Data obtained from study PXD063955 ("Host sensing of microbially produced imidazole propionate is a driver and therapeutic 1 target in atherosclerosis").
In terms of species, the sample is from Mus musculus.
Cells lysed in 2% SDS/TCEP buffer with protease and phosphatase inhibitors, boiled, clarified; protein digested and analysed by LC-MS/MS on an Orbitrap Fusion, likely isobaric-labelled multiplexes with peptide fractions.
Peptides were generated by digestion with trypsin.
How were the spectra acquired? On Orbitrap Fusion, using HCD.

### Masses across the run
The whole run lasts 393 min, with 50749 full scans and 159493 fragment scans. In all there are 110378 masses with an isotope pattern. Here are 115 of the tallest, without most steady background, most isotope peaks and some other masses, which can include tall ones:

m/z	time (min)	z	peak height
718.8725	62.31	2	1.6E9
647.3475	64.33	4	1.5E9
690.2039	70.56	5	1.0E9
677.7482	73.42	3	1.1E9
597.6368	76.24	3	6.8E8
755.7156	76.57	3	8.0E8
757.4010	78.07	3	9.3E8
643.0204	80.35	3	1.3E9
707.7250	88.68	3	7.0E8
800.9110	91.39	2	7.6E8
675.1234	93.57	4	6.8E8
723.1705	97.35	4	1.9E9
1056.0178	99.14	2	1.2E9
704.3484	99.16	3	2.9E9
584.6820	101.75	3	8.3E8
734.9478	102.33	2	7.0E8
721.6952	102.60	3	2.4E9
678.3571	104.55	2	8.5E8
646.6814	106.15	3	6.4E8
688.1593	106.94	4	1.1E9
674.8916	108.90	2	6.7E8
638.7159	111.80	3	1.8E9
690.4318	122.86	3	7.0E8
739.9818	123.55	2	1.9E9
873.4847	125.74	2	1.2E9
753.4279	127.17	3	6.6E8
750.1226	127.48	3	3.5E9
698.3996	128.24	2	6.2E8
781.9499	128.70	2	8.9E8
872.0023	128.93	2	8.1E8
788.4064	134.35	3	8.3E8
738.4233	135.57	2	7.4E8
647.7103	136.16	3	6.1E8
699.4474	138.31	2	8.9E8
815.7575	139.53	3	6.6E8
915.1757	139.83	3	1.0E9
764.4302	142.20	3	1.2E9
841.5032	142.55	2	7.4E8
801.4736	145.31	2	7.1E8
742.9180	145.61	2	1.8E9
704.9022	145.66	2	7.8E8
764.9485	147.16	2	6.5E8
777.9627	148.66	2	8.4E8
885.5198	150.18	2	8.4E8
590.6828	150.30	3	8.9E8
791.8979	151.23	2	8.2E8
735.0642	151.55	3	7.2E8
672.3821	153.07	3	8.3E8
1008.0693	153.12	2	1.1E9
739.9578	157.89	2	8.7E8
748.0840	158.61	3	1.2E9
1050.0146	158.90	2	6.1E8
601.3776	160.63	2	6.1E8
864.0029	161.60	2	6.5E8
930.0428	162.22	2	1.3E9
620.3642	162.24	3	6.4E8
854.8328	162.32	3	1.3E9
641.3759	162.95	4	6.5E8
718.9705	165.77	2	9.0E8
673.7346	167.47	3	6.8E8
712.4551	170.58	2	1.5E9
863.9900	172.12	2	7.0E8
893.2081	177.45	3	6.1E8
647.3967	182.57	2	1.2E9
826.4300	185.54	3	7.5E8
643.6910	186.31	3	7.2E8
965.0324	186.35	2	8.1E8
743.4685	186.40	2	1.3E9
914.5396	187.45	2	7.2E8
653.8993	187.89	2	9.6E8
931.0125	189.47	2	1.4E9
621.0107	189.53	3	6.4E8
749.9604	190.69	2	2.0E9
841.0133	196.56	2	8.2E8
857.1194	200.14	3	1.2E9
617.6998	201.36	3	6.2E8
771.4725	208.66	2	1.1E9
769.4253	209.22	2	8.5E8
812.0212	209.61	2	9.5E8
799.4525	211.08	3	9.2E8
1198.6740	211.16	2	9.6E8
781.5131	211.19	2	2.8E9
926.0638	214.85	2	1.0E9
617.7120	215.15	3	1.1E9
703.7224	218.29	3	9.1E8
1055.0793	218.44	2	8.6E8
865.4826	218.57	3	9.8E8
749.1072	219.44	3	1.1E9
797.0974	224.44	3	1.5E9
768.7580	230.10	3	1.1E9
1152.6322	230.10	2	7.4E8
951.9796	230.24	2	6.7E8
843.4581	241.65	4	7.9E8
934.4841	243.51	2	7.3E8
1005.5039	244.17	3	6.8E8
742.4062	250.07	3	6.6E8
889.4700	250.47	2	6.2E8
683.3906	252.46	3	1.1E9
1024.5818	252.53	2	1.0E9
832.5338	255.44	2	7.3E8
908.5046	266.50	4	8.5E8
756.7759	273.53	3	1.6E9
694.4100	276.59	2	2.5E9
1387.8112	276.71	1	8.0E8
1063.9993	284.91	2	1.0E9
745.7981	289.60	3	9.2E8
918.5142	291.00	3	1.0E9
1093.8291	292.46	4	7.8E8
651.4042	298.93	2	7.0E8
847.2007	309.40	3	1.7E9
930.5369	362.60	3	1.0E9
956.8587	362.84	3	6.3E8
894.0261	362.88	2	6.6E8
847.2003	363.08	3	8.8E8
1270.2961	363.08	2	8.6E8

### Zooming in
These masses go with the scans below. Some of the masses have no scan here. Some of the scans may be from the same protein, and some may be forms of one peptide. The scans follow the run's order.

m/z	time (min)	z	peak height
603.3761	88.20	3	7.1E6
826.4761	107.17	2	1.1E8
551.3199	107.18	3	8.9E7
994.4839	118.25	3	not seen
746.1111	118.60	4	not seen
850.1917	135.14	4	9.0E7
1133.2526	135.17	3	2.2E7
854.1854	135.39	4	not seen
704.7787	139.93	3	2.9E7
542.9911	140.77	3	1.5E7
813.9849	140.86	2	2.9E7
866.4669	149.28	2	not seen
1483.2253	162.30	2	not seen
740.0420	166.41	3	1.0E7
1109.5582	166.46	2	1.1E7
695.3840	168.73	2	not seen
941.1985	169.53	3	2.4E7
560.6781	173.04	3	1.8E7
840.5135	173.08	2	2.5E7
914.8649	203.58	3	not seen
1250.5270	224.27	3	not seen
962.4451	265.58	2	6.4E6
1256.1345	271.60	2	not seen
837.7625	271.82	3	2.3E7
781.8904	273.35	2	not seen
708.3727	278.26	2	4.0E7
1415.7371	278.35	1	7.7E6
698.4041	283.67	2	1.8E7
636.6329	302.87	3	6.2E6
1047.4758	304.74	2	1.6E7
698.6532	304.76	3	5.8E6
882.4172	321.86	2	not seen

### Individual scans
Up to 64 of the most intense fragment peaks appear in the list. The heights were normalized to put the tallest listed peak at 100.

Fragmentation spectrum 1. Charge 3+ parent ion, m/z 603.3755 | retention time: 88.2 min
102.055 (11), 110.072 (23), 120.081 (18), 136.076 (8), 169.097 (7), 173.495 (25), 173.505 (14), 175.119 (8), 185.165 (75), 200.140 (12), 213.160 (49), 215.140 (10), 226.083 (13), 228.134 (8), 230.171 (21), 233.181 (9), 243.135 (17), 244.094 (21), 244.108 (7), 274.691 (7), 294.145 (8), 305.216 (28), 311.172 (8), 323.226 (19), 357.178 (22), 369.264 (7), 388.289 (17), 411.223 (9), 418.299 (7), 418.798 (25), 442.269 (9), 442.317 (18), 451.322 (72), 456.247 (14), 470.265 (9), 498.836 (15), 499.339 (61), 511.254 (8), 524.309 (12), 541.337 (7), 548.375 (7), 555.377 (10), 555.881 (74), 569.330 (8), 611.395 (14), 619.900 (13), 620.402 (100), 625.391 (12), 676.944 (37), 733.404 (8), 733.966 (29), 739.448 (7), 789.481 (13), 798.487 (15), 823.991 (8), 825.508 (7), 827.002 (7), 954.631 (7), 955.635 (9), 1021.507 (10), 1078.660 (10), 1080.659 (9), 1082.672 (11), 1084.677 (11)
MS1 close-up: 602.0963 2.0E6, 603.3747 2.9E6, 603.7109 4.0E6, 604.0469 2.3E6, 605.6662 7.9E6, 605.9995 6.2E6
Proposed sequence: VLENIELNK(+304.21)K(+304.21) (prob. 0.99)
From: Eukaryotic translation initiation factor 3 subunit L (Eif3l, Q8QZY1)
Annotated peaks:
451.322 → y1
442.317 → y2++
499.339 → y3++
555.881 → y4++
620.402 → y5++
676.944 → y6++
733.966 → y7++
798.487 → y8++
213.160 → b2
456.247 → b4
569.330 → b5
611.395 → y5-H2O++
789.481 → y8-H2O++
185.165 → a2
541.337 → a5
200.140 → internal NI-CO
215.140 → internal LE-CO
226.083 → internal EN-H2O
228.134 → internal NI
243.135 → internal LE
244.094 → internal EN
357.178 → internal LEN
470.265 → internal LENI
102.055 → immonium E
305.216 → tag ion

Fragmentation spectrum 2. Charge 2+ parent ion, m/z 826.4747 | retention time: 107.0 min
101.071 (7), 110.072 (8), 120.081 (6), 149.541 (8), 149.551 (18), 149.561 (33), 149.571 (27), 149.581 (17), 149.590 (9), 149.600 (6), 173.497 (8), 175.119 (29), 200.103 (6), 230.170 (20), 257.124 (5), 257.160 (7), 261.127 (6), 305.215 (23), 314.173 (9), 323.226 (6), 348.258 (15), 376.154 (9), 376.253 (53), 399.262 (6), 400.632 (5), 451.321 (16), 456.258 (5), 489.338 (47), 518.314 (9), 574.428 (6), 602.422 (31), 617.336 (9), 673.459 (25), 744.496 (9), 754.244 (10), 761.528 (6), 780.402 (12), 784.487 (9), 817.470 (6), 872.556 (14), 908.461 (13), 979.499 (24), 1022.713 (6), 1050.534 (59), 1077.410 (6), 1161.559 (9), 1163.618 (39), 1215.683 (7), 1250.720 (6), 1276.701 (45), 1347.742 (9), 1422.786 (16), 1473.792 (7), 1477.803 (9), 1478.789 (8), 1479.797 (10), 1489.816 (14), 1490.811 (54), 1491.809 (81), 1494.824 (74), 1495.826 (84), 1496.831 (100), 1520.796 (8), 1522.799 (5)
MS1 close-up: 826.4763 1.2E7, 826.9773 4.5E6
Proposed sequence: (+304.21)-ALIAAQYSGAQVR (prob. 0.99)
From: Elongation factor 1-gamma (Eef1g, Q9D8N0)
Annotated peaks:
175.119 → y1
617.336 → y6
780.402 → y7
908.461 → y8
979.499 → y9
1050.534 → y10
1163.618 → y11
1276.701 → y12
376.253 → b1
489.338 → b2
602.422 → b3
673.459 → b4
744.496 → b5
872.556 → b6
1250.720 → b10
257.160 → y2-NH3
456.258 → y4-NH3
348.258 → a1
574.428 → a3
817.470 → precursor-H2O++
257.124 → internal GAQ
101.071 → immonium Q
305.215 → tag ion

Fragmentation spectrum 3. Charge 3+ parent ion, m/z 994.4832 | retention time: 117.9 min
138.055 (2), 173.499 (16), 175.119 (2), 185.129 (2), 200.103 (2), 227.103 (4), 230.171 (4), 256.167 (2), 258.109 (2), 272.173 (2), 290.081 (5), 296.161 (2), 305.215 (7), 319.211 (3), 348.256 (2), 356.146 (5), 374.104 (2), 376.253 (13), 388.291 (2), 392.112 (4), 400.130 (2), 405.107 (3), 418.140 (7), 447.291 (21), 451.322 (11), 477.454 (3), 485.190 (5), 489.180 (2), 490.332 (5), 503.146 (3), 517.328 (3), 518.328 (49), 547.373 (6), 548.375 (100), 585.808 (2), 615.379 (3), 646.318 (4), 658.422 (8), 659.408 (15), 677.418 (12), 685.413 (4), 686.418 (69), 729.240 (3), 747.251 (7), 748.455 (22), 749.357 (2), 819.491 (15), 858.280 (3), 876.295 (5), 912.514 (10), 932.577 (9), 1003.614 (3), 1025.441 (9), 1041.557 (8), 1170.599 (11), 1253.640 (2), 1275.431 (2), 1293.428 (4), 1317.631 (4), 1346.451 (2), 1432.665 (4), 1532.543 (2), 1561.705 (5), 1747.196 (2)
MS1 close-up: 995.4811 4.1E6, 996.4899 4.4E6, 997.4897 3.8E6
Proposed sequence: (+304.21)-AAAPAPEEEM(+15.99)DEC(+57.02)EQALAAEPK(+304.21) (prob. 0.99)
From: Elongation factor 1-gamma (Eef1g, Q9D8N0)
Annotated peaks:
451.322 → y1
548.375 → y2
677.418 → y3
748.455 → y4
819.491 → y5
932.577 → y6
1003.614 → y7
376.253 → b1
447.291 → b2
518.328 → b3
615.379 → b4
686.418 → b5
912.514 → b7
1041.557 → b8
1170.599 → b9
1317.631 → b10
1432.665 → b11
1561.705 → b12
659.408 → y3-H2O
1253.640 → b10-CH4SO
348.256 → a1
490.332 → a3
658.422 → a5
185.129 → internal AL
200.103 → internal QA
227.103 → internal PE
256.167 → internal ALA
258.109 → internal EQ
290.081 → internal EC(+57.02)
356.146 → internal PEE
374.104 → internal EM(+15.99)D-H2O
392.112 → internal EM(+15.99)D
400.130 → internal C(+57.02)EQ-H2O
405.107 → internal DEC(+57.02)
418.140 → internal C(+57.02)EQ
485.190 → internal PEEE
489.180 → internal C(+57.02)EQA
747.251 → internal PEEEM(+15.99)D
305.215 → tag ion

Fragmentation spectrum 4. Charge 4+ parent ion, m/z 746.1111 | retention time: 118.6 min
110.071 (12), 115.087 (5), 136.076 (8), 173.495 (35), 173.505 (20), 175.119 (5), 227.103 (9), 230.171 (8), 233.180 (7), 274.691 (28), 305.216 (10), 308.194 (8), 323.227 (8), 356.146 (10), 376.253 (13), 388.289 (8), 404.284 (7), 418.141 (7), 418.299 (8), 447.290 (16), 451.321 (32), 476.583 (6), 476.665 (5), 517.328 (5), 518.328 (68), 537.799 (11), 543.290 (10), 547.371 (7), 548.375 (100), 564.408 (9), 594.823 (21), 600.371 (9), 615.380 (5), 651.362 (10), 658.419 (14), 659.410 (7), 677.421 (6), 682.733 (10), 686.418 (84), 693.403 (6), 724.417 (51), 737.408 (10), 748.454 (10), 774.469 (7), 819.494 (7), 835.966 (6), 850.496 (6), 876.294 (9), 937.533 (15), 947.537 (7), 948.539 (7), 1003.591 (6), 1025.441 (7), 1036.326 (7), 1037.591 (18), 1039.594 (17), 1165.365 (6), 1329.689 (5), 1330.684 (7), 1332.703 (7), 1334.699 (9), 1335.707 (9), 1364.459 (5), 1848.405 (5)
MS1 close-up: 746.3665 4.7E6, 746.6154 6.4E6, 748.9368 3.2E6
The same neutral mass as scan 3, in a different charge state. Recurring here: that scan's b3, b4, b5, y1, y2, y3, y4 and y5.
Proposed sequence: (+304.21)-AAAPAPEEEM(+15.99)DEC(+57.02)EQALAAEPK(+304.21) (prob. 0.99)
From: Elongation factor 1-gamma (Eef1g, Q9D8N0)
Annotated peaks:
451.321 → y1
548.375 → y2
274.691 → y2++
677.421 → y3
748.454 → y4
819.494 → y5
376.253 → b1
447.290 → b2
518.328 → b3
615.380 → b4
686.418 → b5
659.410 → y3-H2O
658.419 → a5
227.103 → internal PE
356.146 → internal PEE
418.141 → internal C(+57.02)EQ
305.216 → tag ion

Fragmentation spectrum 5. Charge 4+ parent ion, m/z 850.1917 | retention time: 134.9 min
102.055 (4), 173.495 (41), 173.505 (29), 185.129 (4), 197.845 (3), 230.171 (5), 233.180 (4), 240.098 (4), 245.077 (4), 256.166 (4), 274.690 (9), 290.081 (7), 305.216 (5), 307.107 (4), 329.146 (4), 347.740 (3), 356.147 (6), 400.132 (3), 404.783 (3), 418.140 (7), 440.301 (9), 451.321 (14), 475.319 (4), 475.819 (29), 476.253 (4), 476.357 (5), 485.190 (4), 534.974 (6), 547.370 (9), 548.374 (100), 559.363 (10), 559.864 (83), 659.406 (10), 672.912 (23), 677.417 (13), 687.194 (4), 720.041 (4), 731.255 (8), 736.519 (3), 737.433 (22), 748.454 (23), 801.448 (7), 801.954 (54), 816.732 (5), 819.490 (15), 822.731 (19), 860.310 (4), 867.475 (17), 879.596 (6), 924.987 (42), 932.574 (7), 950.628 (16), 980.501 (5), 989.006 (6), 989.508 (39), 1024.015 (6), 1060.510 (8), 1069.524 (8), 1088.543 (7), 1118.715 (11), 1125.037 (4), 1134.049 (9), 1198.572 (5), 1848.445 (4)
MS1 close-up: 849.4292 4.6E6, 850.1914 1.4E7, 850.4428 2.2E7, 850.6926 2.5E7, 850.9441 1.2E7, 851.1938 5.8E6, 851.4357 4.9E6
Relative to scan 3, this peptide measures about 416.31 Da heavier. Recurring here: scan 3's y1, y2, y3, y4, y5 and y6.
Proposed sequence: (+304.21)-K(+304.21)AAAPAPEEEMDEC(+57.02)EQALAAEPK(+304.21) (prob. 0.99)
From: Elongation factor 1-gamma (Eef1g, Q9D8N0)
Annotated peaks:
451.321 → y1
548.374 → y2
274.690 → y2++
677.417 → y3
748.454 → y4
819.490 → y5
932.574 → y6
404.783 → b2++
879.596 → b3
440.301 → b3++
950.628 → b4
475.819 → b4++
1118.715 → b6
559.864 → b6++
672.912 → b8++
737.433 → b9++
801.954 → b10++
867.475 → b11++
924.987 → b12++
989.508 → b13++
1069.524 → b14++
1134.049 → b15++
659.406 → y3-H2O
980.501 → b13-H2O++
1060.510 → b14-H2O++
1125.037 → b15-H2O++
185.129 → internal AL
245.077 → internal DE
256.166 → internal ALA
290.081 → internal EC(+57.02)
329.146 → internal EQA
356.147 → internal PEE
400.132 → internal C(+57.02)EQ-H2O
418.140 → internal C(+57.02)EQ
485.190 → internal PEEE
731.255 → internal PEEEMD
102.055 → immonium E
305.216 → tag ion

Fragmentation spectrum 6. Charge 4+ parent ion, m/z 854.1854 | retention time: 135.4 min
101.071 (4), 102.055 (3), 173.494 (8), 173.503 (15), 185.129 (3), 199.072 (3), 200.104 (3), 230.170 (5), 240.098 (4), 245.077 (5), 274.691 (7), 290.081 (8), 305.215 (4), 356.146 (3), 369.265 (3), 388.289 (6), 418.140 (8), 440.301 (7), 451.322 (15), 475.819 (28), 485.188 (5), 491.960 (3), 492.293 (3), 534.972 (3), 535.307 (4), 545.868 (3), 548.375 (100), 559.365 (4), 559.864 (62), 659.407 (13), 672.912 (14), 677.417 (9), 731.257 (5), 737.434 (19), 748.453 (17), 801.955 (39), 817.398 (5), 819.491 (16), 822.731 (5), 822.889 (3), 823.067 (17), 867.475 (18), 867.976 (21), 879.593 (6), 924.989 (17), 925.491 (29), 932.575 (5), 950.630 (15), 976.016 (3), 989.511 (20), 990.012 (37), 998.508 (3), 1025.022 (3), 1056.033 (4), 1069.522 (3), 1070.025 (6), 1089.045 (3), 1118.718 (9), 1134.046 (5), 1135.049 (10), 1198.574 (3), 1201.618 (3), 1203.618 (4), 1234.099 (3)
Against scan 5, this peptide measures about 15.97 Da heavier. The peaks in common include scan 5's b10++, y1, y2, y2++, y3, y4, y5 and y6.
Proposed sequence: (+304.21)-K(+304.21)AAAPAPEEEM(+15.99)DEC(+57.02)EQALAAEPK(+304.21) (prob. 0.90)
From: Elongation factor 1-gamma (Eef1g, Q9D8N0)
Annotated peaks:
451.322 → y1
548.375 → y2
274.691 → y2++
677.417 → y3
748.453 → y4
819.491 → y5
932.575 → y6
369.265 → b1++
879.593 → b3
440.301 → b3++
950.630 → b4
475.819 → b4++
1118.718 → b6
559.864 → b6++
672.912 → b8++
737.434 → b9++
801.955 → b10++
659.407 → y3-H2O
185.129 → internal AL
200.104 → internal QA
245.077 → internal DE
290.081 → internal EC(+57.02)
356.146 → internal PEE
418.140 → internal C(+57.02)EQ
485.188 → internal PEEE
101.071 → immonium Q
102.055 → immonium E
305.215 → tag ion

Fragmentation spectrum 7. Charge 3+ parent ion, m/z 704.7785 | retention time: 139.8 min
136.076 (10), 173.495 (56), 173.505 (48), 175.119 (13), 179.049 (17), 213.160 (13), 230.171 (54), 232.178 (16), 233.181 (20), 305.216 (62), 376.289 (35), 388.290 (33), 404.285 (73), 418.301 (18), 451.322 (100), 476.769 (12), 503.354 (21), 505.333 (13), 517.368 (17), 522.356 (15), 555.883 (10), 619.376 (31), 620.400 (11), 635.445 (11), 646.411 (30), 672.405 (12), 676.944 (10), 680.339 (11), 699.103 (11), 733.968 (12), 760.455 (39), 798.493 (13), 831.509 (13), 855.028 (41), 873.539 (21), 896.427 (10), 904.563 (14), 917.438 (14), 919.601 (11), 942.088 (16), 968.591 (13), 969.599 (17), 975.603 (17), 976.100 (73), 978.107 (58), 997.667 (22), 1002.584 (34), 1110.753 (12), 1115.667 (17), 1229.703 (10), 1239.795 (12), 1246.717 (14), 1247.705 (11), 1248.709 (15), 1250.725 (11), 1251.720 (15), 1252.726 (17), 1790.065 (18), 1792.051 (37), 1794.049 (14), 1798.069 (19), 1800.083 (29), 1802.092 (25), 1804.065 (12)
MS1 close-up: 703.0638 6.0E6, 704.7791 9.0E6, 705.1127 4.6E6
Compared with scan 1, this peptide measures about 304.21 Da heavier. The peaks in common include that scan's y1, y4++, y5++, y6++, y7++ and y8++. Moved by the same mass: scan 1's b2 to 517.368, b4 to 760.455, b5 to 873.539.
Proposed sequence: (+304.21)-VLENIELNK(+304.21)K(+304.21) (prob. 0.99)
From: Eukaryotic translation initiation factor 3 subunit L (Eif3l, Q8QZY1)
Annotated peaks:
451.322 → y1
997.667 → y3
1110.753 → y4
555.883 → y4++
1239.795 → y5
620.400 → y5++
676.944 → y6++
733.968 → y7++
798.493 → y8++
855.028 → y9++
404.285 → b1
517.368 → b2
646.411 → b3
760.455 → b4
873.539 → b5
1002.584 → b6
1115.667 → b7
1229.703 → b8
831.509 → b9++
376.289 → a1
699.103 → precursor-NH3+++
305.216 → tag ion

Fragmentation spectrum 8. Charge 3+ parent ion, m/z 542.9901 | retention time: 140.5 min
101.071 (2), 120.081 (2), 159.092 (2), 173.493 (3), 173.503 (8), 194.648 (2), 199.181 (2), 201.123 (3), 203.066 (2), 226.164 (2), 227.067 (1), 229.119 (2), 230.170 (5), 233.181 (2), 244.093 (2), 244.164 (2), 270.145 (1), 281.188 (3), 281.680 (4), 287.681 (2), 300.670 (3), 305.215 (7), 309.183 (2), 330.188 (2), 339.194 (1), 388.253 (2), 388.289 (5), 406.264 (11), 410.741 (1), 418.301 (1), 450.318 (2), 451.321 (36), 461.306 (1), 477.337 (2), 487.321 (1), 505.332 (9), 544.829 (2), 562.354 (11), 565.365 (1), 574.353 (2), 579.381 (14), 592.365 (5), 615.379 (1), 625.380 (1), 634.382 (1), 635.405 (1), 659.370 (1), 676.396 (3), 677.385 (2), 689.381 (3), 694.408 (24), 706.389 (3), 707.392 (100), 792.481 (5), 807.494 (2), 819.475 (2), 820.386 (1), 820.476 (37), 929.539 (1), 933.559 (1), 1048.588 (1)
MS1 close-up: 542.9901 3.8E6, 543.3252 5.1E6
Proposed sequence: (+304.21)-TVSDLIDQK(+304.21) (prob. 0.99)
From: Eukaryotic translation initiation factor 3 subunit L (Eif3l, Q8QZY1)
Annotated peaks:
451.321 → y1
226.164 → y1++
579.381 → y2
694.408 → y3
807.494 → y4
406.264 → b1
505.332 → b2
592.365 → b3
707.392 → b4
820.476 → b5
933.559 → b6
1048.588 → b7
562.354 → y2-NH3
281.680 → y2-NH3++
676.396 → y3-H2O
677.385 → y3-NH3
339.194 → y3-NH3++
487.321 → b2-H2O
574.353 → b3-H2O
689.381 → b4-H2O
477.337 → a2
792.481 → a5
201.123 → internal DL-CO
203.066 → internal SD
229.119 → internal DL
244.093 → internal DQ
101.071 → immonium Q
305.215 → tag ion

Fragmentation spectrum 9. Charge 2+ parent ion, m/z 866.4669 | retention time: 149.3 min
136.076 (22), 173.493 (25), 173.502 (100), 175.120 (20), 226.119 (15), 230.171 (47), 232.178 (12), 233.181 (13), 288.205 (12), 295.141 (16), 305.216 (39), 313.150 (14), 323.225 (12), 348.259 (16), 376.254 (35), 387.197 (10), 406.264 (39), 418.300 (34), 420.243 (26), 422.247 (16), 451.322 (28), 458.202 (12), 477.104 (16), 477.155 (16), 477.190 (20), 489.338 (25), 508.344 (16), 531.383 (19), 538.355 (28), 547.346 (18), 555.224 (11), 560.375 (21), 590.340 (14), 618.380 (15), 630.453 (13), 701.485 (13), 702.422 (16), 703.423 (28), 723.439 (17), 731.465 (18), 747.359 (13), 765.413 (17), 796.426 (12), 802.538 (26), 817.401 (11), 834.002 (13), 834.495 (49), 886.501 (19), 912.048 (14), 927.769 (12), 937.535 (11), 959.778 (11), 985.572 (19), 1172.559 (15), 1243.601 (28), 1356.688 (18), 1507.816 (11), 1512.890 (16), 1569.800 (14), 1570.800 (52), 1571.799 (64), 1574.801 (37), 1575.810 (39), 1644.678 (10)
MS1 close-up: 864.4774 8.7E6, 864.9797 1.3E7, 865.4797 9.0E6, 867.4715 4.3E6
Proposed sequence: (+304.21)-AIAYYVSNEELR (prob. 0.99)
From: Elongation factor 1-gamma (Eef1g, Q9D8N0)
Annotated peaks:
175.120 → y1
288.205 → y2
747.359 → y6
1172.559 → y9
1243.601 → y10
1356.688 → y11
376.254 → b1
489.338 → b2
560.375 → b3
723.439 → b4
886.501 → b5
985.572 → b6
348.259 → a1
136.076 → immonium Y
305.216 → tag ion

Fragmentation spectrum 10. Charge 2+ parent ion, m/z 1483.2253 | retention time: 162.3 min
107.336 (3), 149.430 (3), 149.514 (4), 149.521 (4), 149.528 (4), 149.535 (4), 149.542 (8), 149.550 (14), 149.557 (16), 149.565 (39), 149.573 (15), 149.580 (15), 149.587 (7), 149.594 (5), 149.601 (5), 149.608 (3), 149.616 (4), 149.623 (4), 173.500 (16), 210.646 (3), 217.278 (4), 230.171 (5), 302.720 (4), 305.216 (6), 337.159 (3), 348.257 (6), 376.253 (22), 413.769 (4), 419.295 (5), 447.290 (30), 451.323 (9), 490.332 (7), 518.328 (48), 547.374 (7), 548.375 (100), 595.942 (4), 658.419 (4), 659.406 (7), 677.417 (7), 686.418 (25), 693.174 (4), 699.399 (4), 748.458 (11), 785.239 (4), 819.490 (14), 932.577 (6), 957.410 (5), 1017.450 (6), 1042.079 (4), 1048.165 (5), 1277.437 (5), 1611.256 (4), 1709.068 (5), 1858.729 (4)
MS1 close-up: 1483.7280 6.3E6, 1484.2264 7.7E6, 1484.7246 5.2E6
Against scan 4, the neutral mass is about 15.98 Da lighter. The peaks in common include scan 4's b2, b3, b5, y1, y2, y3, y4 and y5.
Proposed sequence: (+304.21)-AAAPAPEEEMDEC(+57.02)EQALAAEPK(+304.21) (prob. 0.90)
From: Elongation factor 1-gamma (Eef1g, Q9D8N0)
Annotated peaks:
451.323 → y1
548.375 → y2
677.417 → y3
748.458 → y4
819.490 → y5
932.577 → y6
376.253 → b1
447.290 → b2
518.328 → b3
686.418 → b5
659.406 → y3-H2O
348.257 → a1
419.295 → a2
490.332 → a3
658.419 → a5
305.216 → tag ion

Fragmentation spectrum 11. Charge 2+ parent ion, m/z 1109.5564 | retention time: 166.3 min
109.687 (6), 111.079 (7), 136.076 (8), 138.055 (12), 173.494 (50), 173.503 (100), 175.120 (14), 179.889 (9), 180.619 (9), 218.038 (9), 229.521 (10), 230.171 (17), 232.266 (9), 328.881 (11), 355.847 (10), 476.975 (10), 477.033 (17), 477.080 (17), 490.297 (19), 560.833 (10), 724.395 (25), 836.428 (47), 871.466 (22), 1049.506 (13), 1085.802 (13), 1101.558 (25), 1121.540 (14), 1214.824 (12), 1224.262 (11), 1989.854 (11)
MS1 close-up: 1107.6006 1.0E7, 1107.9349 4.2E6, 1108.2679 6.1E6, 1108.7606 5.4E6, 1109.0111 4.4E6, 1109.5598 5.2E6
Proposed sequence: (+304.21)-GQSFFVEAPDSPATAAYR (prob. 0.90)
From: Cytosolic Fe-S cluster assembly factor NUBP1 (Nubp1, Q9R060)
Annotated peaks:
175.120 → y1
836.428 → y8
490.297 → b2
724.395 → b4
871.466 → b5
136.076 → immonium Y

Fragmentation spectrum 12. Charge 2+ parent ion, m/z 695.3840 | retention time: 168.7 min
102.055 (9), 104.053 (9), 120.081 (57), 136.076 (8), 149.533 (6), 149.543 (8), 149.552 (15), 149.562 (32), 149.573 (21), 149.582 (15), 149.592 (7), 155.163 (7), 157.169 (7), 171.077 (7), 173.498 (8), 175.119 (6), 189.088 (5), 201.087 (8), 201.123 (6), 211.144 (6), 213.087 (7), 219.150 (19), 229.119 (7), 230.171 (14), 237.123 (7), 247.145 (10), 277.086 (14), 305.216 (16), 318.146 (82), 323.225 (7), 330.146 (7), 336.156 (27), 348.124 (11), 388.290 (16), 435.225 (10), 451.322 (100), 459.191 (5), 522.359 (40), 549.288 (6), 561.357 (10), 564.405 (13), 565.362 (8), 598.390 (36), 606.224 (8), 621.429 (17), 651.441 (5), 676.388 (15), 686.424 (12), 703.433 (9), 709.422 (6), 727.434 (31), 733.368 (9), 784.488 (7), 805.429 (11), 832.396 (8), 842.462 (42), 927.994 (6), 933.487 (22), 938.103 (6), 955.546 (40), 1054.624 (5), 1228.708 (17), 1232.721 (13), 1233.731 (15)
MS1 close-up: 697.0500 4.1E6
Proposed sequence: STFVLDEFK(+304.21) (prob. 0.99)
From: Elongation factor 1-gamma (Eef1g, Q9D8N0)
Annotated peaks:
451.322 → y1
598.390 → y2
727.434 → y3
842.462 → y4
955.546 → y5
1054.624 → y6
189.088 → b2
336.156 → b3
435.225 → b4
709.422 → y3-H2O
171.077 → b2-H2O
318.146 → b3-H2O
201.123 → internal LD-CO
219.150 → internal FV-CO
229.119 → internal LD
247.145 → internal FV
102.055 → immonium E
120.081 → immonium F
305.216 → tag ion

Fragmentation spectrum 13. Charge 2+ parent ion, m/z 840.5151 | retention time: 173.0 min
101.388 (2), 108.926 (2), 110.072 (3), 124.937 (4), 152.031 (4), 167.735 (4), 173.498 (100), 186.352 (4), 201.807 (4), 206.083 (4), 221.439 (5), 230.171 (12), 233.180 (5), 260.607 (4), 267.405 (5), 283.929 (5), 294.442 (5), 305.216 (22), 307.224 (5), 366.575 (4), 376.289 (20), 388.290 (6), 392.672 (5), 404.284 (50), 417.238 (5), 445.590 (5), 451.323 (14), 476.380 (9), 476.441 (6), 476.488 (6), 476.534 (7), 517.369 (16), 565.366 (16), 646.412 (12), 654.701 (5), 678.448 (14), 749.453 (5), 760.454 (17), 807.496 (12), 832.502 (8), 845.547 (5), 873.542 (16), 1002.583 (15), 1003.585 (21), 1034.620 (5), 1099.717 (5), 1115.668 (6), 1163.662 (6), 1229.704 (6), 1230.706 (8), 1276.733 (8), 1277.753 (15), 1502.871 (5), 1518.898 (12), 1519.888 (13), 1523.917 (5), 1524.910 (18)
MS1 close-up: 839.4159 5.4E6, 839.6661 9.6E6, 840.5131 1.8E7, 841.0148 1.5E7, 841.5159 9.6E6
Compared with scan 7, this peptide measures about 432.30 Da lighter. Shared peaks include scan 7's b2, b3, b4, b5, b6, b7, b8 and y1. Shifted by that mass: that scan's y3 to 565.366 (y2 here), y4 to 678.448 (y3 here), y5 to 807.496 (y4 here).
Proposed sequence: (+304.21)-VLENIELNK(+304.21) (prob. 0.99)
From: Eukaryotic translation initiation factor 3 subunit L (Eif3l, Q8QZY1)
Annotated peaks:
451.323 → y1
565.366 → y2
678.448 → y3
807.496 → y4
1034.620 → y6
1163.662 → y7
404.284 → b1
517.369 → b2
646.412 → b3
760.454 → b4
873.542 → b5
1002.583 → b6
1115.668 → b7
1229.704 → b8
376.289 → a1
845.547 → a5
305.216 → tag ion
1230.706 → b8 13C

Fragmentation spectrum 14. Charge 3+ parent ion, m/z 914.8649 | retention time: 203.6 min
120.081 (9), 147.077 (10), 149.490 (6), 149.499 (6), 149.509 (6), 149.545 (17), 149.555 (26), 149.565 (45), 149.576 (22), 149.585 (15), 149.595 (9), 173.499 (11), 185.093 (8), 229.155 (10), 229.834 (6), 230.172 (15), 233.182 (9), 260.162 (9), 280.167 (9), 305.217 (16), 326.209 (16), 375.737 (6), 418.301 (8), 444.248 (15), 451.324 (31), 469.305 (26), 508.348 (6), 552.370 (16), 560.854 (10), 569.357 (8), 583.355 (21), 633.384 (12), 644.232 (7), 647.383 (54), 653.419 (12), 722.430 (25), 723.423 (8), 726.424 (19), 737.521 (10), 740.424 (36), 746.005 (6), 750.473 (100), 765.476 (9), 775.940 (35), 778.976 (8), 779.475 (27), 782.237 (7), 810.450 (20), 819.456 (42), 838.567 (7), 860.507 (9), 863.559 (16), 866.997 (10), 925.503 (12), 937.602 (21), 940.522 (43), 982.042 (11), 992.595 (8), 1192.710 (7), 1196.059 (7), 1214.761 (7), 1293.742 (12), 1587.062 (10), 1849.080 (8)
Proposed sequence: (+304.21)-K(+304.21)AEPMQWASLELPTTK(+304.21) (prob. 0.99)
From: Cysteine and histidine-rich domain-containing protein 1 (Chordc1, Q9D1P4)
Annotated peaks:
451.324 → y1
552.370 → y2
653.419 → y3
750.473 → y4
375.737 → y4++
863.559 → y5
992.595 → y6
1192.710 → y8
737.521 → b1
937.602 → b3
469.305 → b3++
583.355 → b5++
647.383 → b6++
740.424 → b7++
775.940 → b8++
819.456 → b9++
940.522 → b11++
810.450 → b9-H2O++
866.997 → b10-H2O++
305.217 → tag ion

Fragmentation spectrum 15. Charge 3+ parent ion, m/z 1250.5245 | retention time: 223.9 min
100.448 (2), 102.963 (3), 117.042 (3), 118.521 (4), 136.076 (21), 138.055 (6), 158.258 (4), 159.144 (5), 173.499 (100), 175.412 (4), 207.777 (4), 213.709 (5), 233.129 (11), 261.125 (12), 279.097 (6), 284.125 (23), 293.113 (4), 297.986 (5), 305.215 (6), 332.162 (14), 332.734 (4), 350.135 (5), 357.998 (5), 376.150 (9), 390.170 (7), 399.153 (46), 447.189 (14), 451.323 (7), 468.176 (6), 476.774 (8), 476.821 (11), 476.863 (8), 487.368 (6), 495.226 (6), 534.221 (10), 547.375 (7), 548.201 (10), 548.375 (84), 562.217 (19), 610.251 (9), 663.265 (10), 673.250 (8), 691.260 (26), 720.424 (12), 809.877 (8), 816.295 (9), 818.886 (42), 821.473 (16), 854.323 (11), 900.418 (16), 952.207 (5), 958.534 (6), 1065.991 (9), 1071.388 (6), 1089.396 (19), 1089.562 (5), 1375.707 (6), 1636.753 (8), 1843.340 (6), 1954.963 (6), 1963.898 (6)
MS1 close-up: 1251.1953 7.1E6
Proposed sequence: (+42.01)-SYPADDYESEAAYDPYAYPGDYDMHTGDPK(+304.21) (prob. 0.90)
From: Eukaryotic translation initiation factor 3 subunit L (Eif3l, Q8QZY1)
Annotated peaks:
451.323 → y1
548.375 → y2
720.424 → y4
821.473 → y5
958.534 → y6
1089.562 → y7
1636.753 → y12
818.886 → y12++
900.418 → y13++
1065.991 → y16++
293.113 → b2
390.170 → b3
691.260 → b6
854.323 → b7
809.877 → y12-H2O++
673.250 → b6-H2O
663.265 → a6
284.125 → internal PAD
332.162 → internal YPA
350.135 → internal AYD
376.150 → internal YDP
399.153 → internal PADD
447.189 → internal YPAD
495.226 → internal PYAY
548.201 → internal PGDYD
562.217 → internal PADDY
136.076 → immonium Y
305.215 → tag ion

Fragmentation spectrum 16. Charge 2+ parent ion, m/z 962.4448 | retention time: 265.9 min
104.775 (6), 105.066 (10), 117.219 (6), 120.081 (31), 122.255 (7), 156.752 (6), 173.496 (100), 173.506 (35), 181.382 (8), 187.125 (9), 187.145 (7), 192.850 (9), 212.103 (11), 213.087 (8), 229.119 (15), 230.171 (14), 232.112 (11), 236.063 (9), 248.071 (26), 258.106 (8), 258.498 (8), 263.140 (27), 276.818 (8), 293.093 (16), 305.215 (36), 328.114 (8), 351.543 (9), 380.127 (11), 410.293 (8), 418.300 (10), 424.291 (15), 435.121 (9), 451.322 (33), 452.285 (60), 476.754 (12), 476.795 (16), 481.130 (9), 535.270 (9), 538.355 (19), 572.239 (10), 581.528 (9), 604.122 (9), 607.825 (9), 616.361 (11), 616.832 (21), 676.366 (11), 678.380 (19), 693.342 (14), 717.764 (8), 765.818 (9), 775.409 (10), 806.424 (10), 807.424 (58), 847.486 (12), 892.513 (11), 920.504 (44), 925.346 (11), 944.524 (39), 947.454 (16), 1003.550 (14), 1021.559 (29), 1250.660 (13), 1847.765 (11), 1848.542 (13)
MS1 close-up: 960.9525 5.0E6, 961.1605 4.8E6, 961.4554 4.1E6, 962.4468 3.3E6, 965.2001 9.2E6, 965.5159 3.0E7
Proposed sequence: (+304.21)-FPEELTQTFM(+15.99)SC(+57.02)N (prob. 0.99)
From: Elongation factor 1-gamma (Eef1g, Q9D8N0)
Annotated peaks:
293.093 → y2
380.127 → y3
452.285 → b1
678.380 → b3
807.424 → b4
920.504 → b5
1021.559 → b6
1250.660 → b8
1003.550 → b6-H2O
424.291 → a1
892.513 → a5
120.081 → immonium F
305.215 → tag ion

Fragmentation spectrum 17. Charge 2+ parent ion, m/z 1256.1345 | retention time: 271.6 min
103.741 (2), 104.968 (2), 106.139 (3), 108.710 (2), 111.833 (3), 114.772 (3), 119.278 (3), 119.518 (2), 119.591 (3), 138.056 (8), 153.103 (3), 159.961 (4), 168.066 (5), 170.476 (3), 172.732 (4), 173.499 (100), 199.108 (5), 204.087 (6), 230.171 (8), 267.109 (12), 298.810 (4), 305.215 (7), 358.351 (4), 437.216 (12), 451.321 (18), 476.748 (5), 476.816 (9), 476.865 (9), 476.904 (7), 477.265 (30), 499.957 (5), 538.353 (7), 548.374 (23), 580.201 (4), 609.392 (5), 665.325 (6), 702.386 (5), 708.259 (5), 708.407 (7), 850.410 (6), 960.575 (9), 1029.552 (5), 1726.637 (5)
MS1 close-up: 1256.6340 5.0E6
Proposed sequence: (+304.21)-GDPQVYEELFSYAC(+57.02)PK(+304.21) (prob. 0.90)
From: Eukaryotic translation initiation factor 3 subunit L (Eif3l, Q8QZY1)
Annotated peaks:
451.321 → y1
548.374 → y2
708.407 → y3
477.265 → b2
305.215 → tag ion

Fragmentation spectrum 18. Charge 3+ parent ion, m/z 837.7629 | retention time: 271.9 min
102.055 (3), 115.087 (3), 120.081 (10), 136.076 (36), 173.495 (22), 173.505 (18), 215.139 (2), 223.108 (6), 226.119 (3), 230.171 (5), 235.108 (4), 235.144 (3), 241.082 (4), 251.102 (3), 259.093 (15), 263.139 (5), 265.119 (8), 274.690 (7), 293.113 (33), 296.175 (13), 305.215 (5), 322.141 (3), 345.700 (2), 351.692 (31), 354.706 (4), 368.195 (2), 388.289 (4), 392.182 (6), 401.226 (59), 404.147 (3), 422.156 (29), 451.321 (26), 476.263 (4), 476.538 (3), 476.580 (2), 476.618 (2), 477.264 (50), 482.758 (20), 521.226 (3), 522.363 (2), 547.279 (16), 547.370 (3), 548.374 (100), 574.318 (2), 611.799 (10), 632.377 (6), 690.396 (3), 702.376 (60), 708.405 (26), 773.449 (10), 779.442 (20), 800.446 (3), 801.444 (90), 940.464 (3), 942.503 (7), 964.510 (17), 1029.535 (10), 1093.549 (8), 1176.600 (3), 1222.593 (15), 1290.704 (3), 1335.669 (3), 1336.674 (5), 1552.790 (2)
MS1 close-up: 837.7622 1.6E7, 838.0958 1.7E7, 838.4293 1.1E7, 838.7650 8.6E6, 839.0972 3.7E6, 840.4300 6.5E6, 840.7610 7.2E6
The same neutral mass as scan 17, in a different charge state and at about the same time. The peaks in common include scan 17's b2, y1, y2 and y3.
Proposed sequence: (+304.21)-GDPQVYEELFSYAC(+57.02)PK(+304.21) (prob. 0.99)
From: Eukaryotic translation initiation factor 3 subunit L (Eif3l, Q8QZY1)
Annotated peaks:
451.321 → y1
548.374 → y2
274.690 → y2++
708.405 → y3
354.706 → y3++
779.442 → y4
942.503 → y5
1029.535 → y6
1176.600 → y7
477.264 → b2
574.318 → b3
702.376 → b4
801.444 → b5
964.510 → b6
1093.549 → b7
1222.593 → b8
1335.669 → b9
690.396 → y3-H2O
773.449 → a5
223.108 → internal SY-CO
226.119 → internal PQ
235.108 → internal FS
235.144 → internal VY-CO
241.082 → internal EE-H2O
251.102 → internal SY
259.093 → internal EE
263.139 → internal VY
265.119 → internal YE-CO
293.113 → internal YE
322.141 → internal SYA
392.182 → internal VYE
404.147 → internal YEE-H2O
422.156 → internal YEE
521.226 → internal VYEE
102.055 → immonium E
120.081 → immonium F
136.076 → immonium Y
305.215 → tag ion

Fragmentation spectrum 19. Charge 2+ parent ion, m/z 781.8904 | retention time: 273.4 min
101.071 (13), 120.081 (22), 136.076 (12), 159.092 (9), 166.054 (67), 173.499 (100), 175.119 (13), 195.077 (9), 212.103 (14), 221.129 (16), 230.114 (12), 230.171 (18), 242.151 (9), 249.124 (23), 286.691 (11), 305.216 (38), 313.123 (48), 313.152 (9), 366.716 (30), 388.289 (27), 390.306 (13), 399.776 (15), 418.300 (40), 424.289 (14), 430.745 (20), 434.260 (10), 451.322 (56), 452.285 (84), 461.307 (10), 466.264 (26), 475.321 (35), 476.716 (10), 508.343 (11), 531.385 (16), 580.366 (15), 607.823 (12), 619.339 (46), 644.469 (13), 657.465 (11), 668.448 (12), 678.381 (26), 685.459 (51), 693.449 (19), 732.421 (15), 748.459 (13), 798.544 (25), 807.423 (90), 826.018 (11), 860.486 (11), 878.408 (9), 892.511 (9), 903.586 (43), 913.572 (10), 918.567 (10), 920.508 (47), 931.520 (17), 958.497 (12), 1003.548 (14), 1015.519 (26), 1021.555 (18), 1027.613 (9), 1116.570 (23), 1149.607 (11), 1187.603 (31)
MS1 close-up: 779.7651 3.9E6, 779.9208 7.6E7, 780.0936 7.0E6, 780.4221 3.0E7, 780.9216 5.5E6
Against scan 16, the neutral mass is about 361.11 Da lighter. Recurring here: scan 16's b1, b3, b4, b5 and b6.
Proposed sequence: (+304.21)-FPEELTQTFM(+15.99) (prob. 0.99)
From: Elongation factor 1-gamma (Eef1g, Q9D8N0)
Annotated peaks:
166.054 → y1
313.123 → y2
452.285 → b1
678.381 → b3
807.423 → b4
920.508 → b5
1021.555 → b6
1149.607 → b7
249.124 → y2-CH4SO
1003.548 → b6-H2O
424.289 → a1
892.511 → a5
101.071 → immonium Q
120.081 → immonium F
305.216 → tag ion

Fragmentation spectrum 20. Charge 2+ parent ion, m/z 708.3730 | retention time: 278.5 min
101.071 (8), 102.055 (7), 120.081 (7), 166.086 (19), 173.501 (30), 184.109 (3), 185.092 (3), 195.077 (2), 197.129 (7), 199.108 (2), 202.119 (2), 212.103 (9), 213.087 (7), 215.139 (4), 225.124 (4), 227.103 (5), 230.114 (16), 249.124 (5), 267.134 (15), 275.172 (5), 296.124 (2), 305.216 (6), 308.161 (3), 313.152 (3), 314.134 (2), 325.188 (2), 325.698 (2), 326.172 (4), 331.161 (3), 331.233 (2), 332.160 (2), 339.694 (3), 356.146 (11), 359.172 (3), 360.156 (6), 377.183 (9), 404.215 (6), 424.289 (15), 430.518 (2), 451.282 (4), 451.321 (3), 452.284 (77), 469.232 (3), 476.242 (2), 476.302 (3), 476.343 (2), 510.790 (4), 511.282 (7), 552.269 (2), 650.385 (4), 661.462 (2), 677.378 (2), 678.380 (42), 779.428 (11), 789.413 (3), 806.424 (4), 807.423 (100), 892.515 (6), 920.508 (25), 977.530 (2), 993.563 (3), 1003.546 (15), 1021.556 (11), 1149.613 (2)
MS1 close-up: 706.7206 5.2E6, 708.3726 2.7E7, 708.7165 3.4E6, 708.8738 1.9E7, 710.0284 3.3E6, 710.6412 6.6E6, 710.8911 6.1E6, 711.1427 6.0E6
Against scan 19, this peptide measures about 147.03 Da lighter. The peaks in common include scan 19's b1, b3, b4, b5, b6 and b7. Shifted by that mass: scan 19's y2 to 166.086 (y1 here).
Proposed sequence: (+304.21)-FPEELTQTF (prob. 0.99)
From: Elongation factor 1-gamma (Eef1g, Q9D8N0)
Annotated peaks:
166.086 → y1
267.134 → y2
452.284 → b1
678.380 → b3
807.423 → b4
920.508 → b5
1021.556 → b6
1149.613 → b7
249.124 → y2-H2O
377.183 → y3-H2O
789.413 → b4-H2O
1003.546 → b6-H2O
424.289 → a1
650.385 → a3
779.428 → a4
892.515 → a5
993.563 → a6
197.129 → internal LT-H2O
199.108 → internal PE-CO
202.119 → internal TQ-CO
212.103 → internal TQ-H2O
215.139 → internal LT
227.103 → internal PE
230.114 → internal TQ
313.152 → internal TQT-H2O
331.161 → internal TQT
356.146 → internal PEE
469.232 → internal PEEL
101.071 → immonium Q
102.055 → immonium E
120.081 → immonium F
305.216 → tag ion

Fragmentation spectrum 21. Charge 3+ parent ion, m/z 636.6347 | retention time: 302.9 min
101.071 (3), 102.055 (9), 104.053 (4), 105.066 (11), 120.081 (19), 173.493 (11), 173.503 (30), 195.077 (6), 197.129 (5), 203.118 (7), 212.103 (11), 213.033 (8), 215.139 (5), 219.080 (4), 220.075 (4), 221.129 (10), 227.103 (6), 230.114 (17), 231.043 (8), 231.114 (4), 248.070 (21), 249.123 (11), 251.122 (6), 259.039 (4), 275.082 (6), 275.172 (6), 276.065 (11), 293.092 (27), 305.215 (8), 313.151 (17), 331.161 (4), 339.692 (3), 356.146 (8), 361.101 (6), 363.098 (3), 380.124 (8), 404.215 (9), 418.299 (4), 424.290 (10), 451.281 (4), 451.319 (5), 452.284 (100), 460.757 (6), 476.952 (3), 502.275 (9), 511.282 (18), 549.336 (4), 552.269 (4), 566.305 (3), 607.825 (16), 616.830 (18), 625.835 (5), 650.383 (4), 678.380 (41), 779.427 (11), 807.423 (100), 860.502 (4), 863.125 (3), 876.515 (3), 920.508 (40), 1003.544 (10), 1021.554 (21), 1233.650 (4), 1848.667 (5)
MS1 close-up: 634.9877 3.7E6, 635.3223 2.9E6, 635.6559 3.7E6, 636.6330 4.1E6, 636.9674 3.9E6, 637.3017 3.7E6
Against scan 16, this peptide measures about 15.99 Da lighter. Shared peaks include scan 16's b1, b3, b4, b5, b6, y2 and y3.
Proposed sequence: (+304.21)-FPEELTQTFMSC(+57.02)N (prob. 0.99)
From: Elongation factor 1-gamma (Eef1g, Q9D8N0)
Annotated peaks:
293.092 → y2
380.124 → y3
452.284 → b1
549.336 → b2
678.380 → b3
807.423 → b4
920.508 → b5
1021.554 → b6
275.082 → y2-H2O
276.065 → y2-NH3
363.098 → y3-NH3
1003.544 → b6-H2O
424.290 → a1
650.383 → a3
779.427 → a4
197.129 → internal LT-H2O
212.103 → internal TQ-H2O
215.139 → internal LT
219.080 → internal MS
220.075 → internal SC(+57.02)-CO
221.129 → internal TF-CO
227.103 → internal PE
230.114 → internal TQ
231.114 → internal TF-H2O
248.070 → internal SC(+57.02)
249.123 → internal TF
313.151 → internal TQT-H2O
331.161 → internal TQT
356.146 → internal PEE
101.071 → immonium Q
102.055 → immonium E
104.053 → immonium M
120.081 → immonium F
305.215 → tag ion

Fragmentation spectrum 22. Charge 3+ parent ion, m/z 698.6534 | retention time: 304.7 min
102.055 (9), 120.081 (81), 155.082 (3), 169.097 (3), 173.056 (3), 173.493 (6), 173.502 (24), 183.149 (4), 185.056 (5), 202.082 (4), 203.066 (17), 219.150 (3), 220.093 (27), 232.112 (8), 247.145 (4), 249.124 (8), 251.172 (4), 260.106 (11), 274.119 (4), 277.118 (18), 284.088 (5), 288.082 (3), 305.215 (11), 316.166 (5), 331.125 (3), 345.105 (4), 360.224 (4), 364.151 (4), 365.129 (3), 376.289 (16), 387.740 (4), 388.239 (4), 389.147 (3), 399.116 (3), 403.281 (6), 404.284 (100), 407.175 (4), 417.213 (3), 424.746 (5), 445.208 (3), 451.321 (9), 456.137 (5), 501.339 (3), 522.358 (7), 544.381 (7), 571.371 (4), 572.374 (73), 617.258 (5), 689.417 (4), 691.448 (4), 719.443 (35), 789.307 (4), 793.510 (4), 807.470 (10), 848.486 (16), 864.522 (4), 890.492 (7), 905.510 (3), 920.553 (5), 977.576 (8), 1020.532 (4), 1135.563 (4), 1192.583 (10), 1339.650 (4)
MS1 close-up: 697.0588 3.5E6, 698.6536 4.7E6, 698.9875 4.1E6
Proposed sequence: (+304.21)-VPAFEGDDGFC(+57.02)VFESN (prob. 0.99)
From: Elongation factor 1-gamma (Eef1g, Q9D8N0)
Annotated peaks:
220.093 → y2
404.284 → b1
501.339 → b2
572.374 → b3
719.443 → b4
848.486 → b5
905.510 → b6
1020.532 → b7
1135.563 → b8
1192.583 → b9
1339.650 → b10
202.082 → y2-H2O
203.066 → y2-NH3
331.125 → y3-H2O
376.289 → a1
544.381 → a3
691.448 → a4
169.097 → internal PA
173.056 → internal GD
219.150 → internal VF-CO
232.112 → internal C(+57.02)V-CO
247.145 → internal VF
249.124 → internal FE-CO
260.106 → internal C(+57.02)V
277.118 → internal FE
288.082 → internal GDD
316.166 → internal PAF
345.105 → internal GDDG
364.151 → internal FES
365.129 → internal GFC(+57.02)
407.175 → internal FC(+57.02)V
445.208 → internal PAFE
617.258 → internal PAFEGD
102.055 → immonium E
120.081 → immonium F
305.215 → tag ion

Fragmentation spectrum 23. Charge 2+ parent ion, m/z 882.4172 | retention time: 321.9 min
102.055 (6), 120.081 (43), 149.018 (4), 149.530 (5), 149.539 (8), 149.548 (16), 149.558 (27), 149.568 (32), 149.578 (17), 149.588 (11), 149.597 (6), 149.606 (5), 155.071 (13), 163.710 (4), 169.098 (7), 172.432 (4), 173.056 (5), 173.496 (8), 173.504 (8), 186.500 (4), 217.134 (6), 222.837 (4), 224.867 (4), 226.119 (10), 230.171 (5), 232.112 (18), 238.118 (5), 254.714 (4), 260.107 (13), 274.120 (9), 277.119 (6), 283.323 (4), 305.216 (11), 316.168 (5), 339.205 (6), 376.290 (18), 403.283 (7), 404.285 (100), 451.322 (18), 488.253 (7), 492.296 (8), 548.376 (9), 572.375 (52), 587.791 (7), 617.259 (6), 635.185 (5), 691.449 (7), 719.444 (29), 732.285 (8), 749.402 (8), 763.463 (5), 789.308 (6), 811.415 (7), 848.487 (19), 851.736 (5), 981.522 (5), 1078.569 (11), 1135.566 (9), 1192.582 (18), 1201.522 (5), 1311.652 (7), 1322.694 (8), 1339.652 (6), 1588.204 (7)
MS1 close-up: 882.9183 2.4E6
Against scan 22, the neutral mass is about 330.12 Da lighter. Shared peaks include that scan's b1, b3, b4, b5, b8, b9 and b10.
Proposed sequence: (+304.21)-VPAFEGDDGFC(+57.02)VF (prob. 0.99)
From: Elongation factor 1-gamma (Eef1g, Q9D8N0)
Annotated peaks:
404.285 → b1
572.375 → b3
719.444 → b4
848.487 → b5
1135.566 → b8
1192.582 → b9
1339.652 → b10
376.290 → a1
691.449 → a4
1311.652 → a10
316.168 → internal PAF
617.259 → internal PAFEGD
102.055 → immonium E
120.081 → immonium F
305.216 → tag ion

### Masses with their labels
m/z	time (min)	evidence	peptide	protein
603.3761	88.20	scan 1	VLENIELNK(+304.21)K(+304.21)	Eif3l
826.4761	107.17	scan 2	(+304.21)-ALIAAQYSGAQVR	Eef1g
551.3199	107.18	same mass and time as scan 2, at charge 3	(+304.21)-ALIAAQYSGAQVR	Eef1g
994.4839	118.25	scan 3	(+304.21)-AAAPAPEEEM(+15.99)DEC(+57.02)EQALAAEPK(+304.21)	Eef1g
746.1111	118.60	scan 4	(+304.21)-AAAPAPEEEM(+15.99)DEC(+57.02)EQALAAEPK(+304.21)	Eef1g
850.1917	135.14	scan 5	(+304.21)-K(+304.21)AAAPAPEEEMDEC(+57.02)EQALAAEPK(+304.21)	Eef1g
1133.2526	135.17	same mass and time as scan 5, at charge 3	(+304.21)-K(+304.21)AAAPAPEEEMDEC(+57.02)EQALAAEPK(+304.21)	Eef1g
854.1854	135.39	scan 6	(+304.21)-K(+304.21)AAAPAPEEEM(+15.99)DEC(+57.02)EQALAAEPK(+304.21)	Eef1g
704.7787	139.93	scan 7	(+304.21)-VLENIELNK(+304.21)K(+304.21)	Eif3l
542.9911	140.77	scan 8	(+304.21)-TVSDLIDQK(+304.21)	Eif3l
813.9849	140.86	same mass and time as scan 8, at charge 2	(+304.21)-TVSDLIDQK(+304.21)	Eif3l
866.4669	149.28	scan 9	(+304.21)-AIAYYVSNEELR	Eef1g
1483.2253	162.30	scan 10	(+304.21)-AAAPAPEEEMDEC(+57.02)EQALAAEPK(+304.21)	Eef1g
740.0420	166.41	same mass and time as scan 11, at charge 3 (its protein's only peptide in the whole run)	(+304.21)-GQSFFVEAPDSPATAAYR	Nubp1 (rests on one peptide)
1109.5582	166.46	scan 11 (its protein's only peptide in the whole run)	(+304.21)-GQSFFVEAPDSPATAAYR	Nubp1 (rests on one peptide)
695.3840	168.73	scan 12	STFVLDEFK(+304.21)	Eef1g
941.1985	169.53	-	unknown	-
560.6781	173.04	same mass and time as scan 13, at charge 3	(+304.21)-VLENIELNK(+304.21)	Eif3l
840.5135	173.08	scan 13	(+304.21)-VLENIELNK(+304.21)	Eif3l
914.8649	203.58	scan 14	(+304.21)-K(+304.21)AEPMQWASLELPTTK(+304.21)	Chordc1
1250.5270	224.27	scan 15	(+42.01)-SYPADDYESEAAYDPYAYPGDYDMHTGDPK(+304.21)	Eif3l
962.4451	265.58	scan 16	(+304.21)-FPEELTQTFM(+15.99)SC(+57.02)N	Eef1g
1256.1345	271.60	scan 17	(+304.21)-GDPQVYEELFSYAC(+57.02)PK(+304.21)	Eif3l
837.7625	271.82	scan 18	(+304.21)-GDPQVYEELFSYAC(+57.02)PK(+304.21)	Eif3l
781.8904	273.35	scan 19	(+304.21)-FPEELTQTFM(+15.99)	Eef1g
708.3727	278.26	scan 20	(+304.21)-FPEELTQTF	Eef1g
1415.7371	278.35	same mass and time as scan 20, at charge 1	(+304.21)-FPEELTQTF	Eef1g
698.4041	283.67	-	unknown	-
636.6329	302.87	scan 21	(+304.21)-FPEELTQTFMSC(+57.02)N	Eef1g
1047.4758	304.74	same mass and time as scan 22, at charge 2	(+304.21)-VPAFEGDDGFC(+57.02)VFESN	Eef1g
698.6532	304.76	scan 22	(+304.21)-VPAFEGDDGFC(+57.02)VFESN	Eef1g
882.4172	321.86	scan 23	(+304.21)-VPAFEGDDGFC(+57.02)VF	Eef1g

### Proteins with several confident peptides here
- Scans 1, 7, 8, 13, 15, 17 and 18: 5 peptides of Eukaryotic translation initiation factor 3 subunit L (Eif3l, Q8QZY1). These scans cover residues 2-31, 62-70, 293-302 and 404-419 of its 564 residues.
- Scans 2, 3, 4, 5, 6, 9, 10, 12, 16, 19, 20, 21, 22 and 23: 10 peptides of Elongation factor 1-gamma (Eef1g, Q9D8N0). These scans cover residues 18-30, 58-85, 253-275, 286-294 and 328-340 of its 437 residues.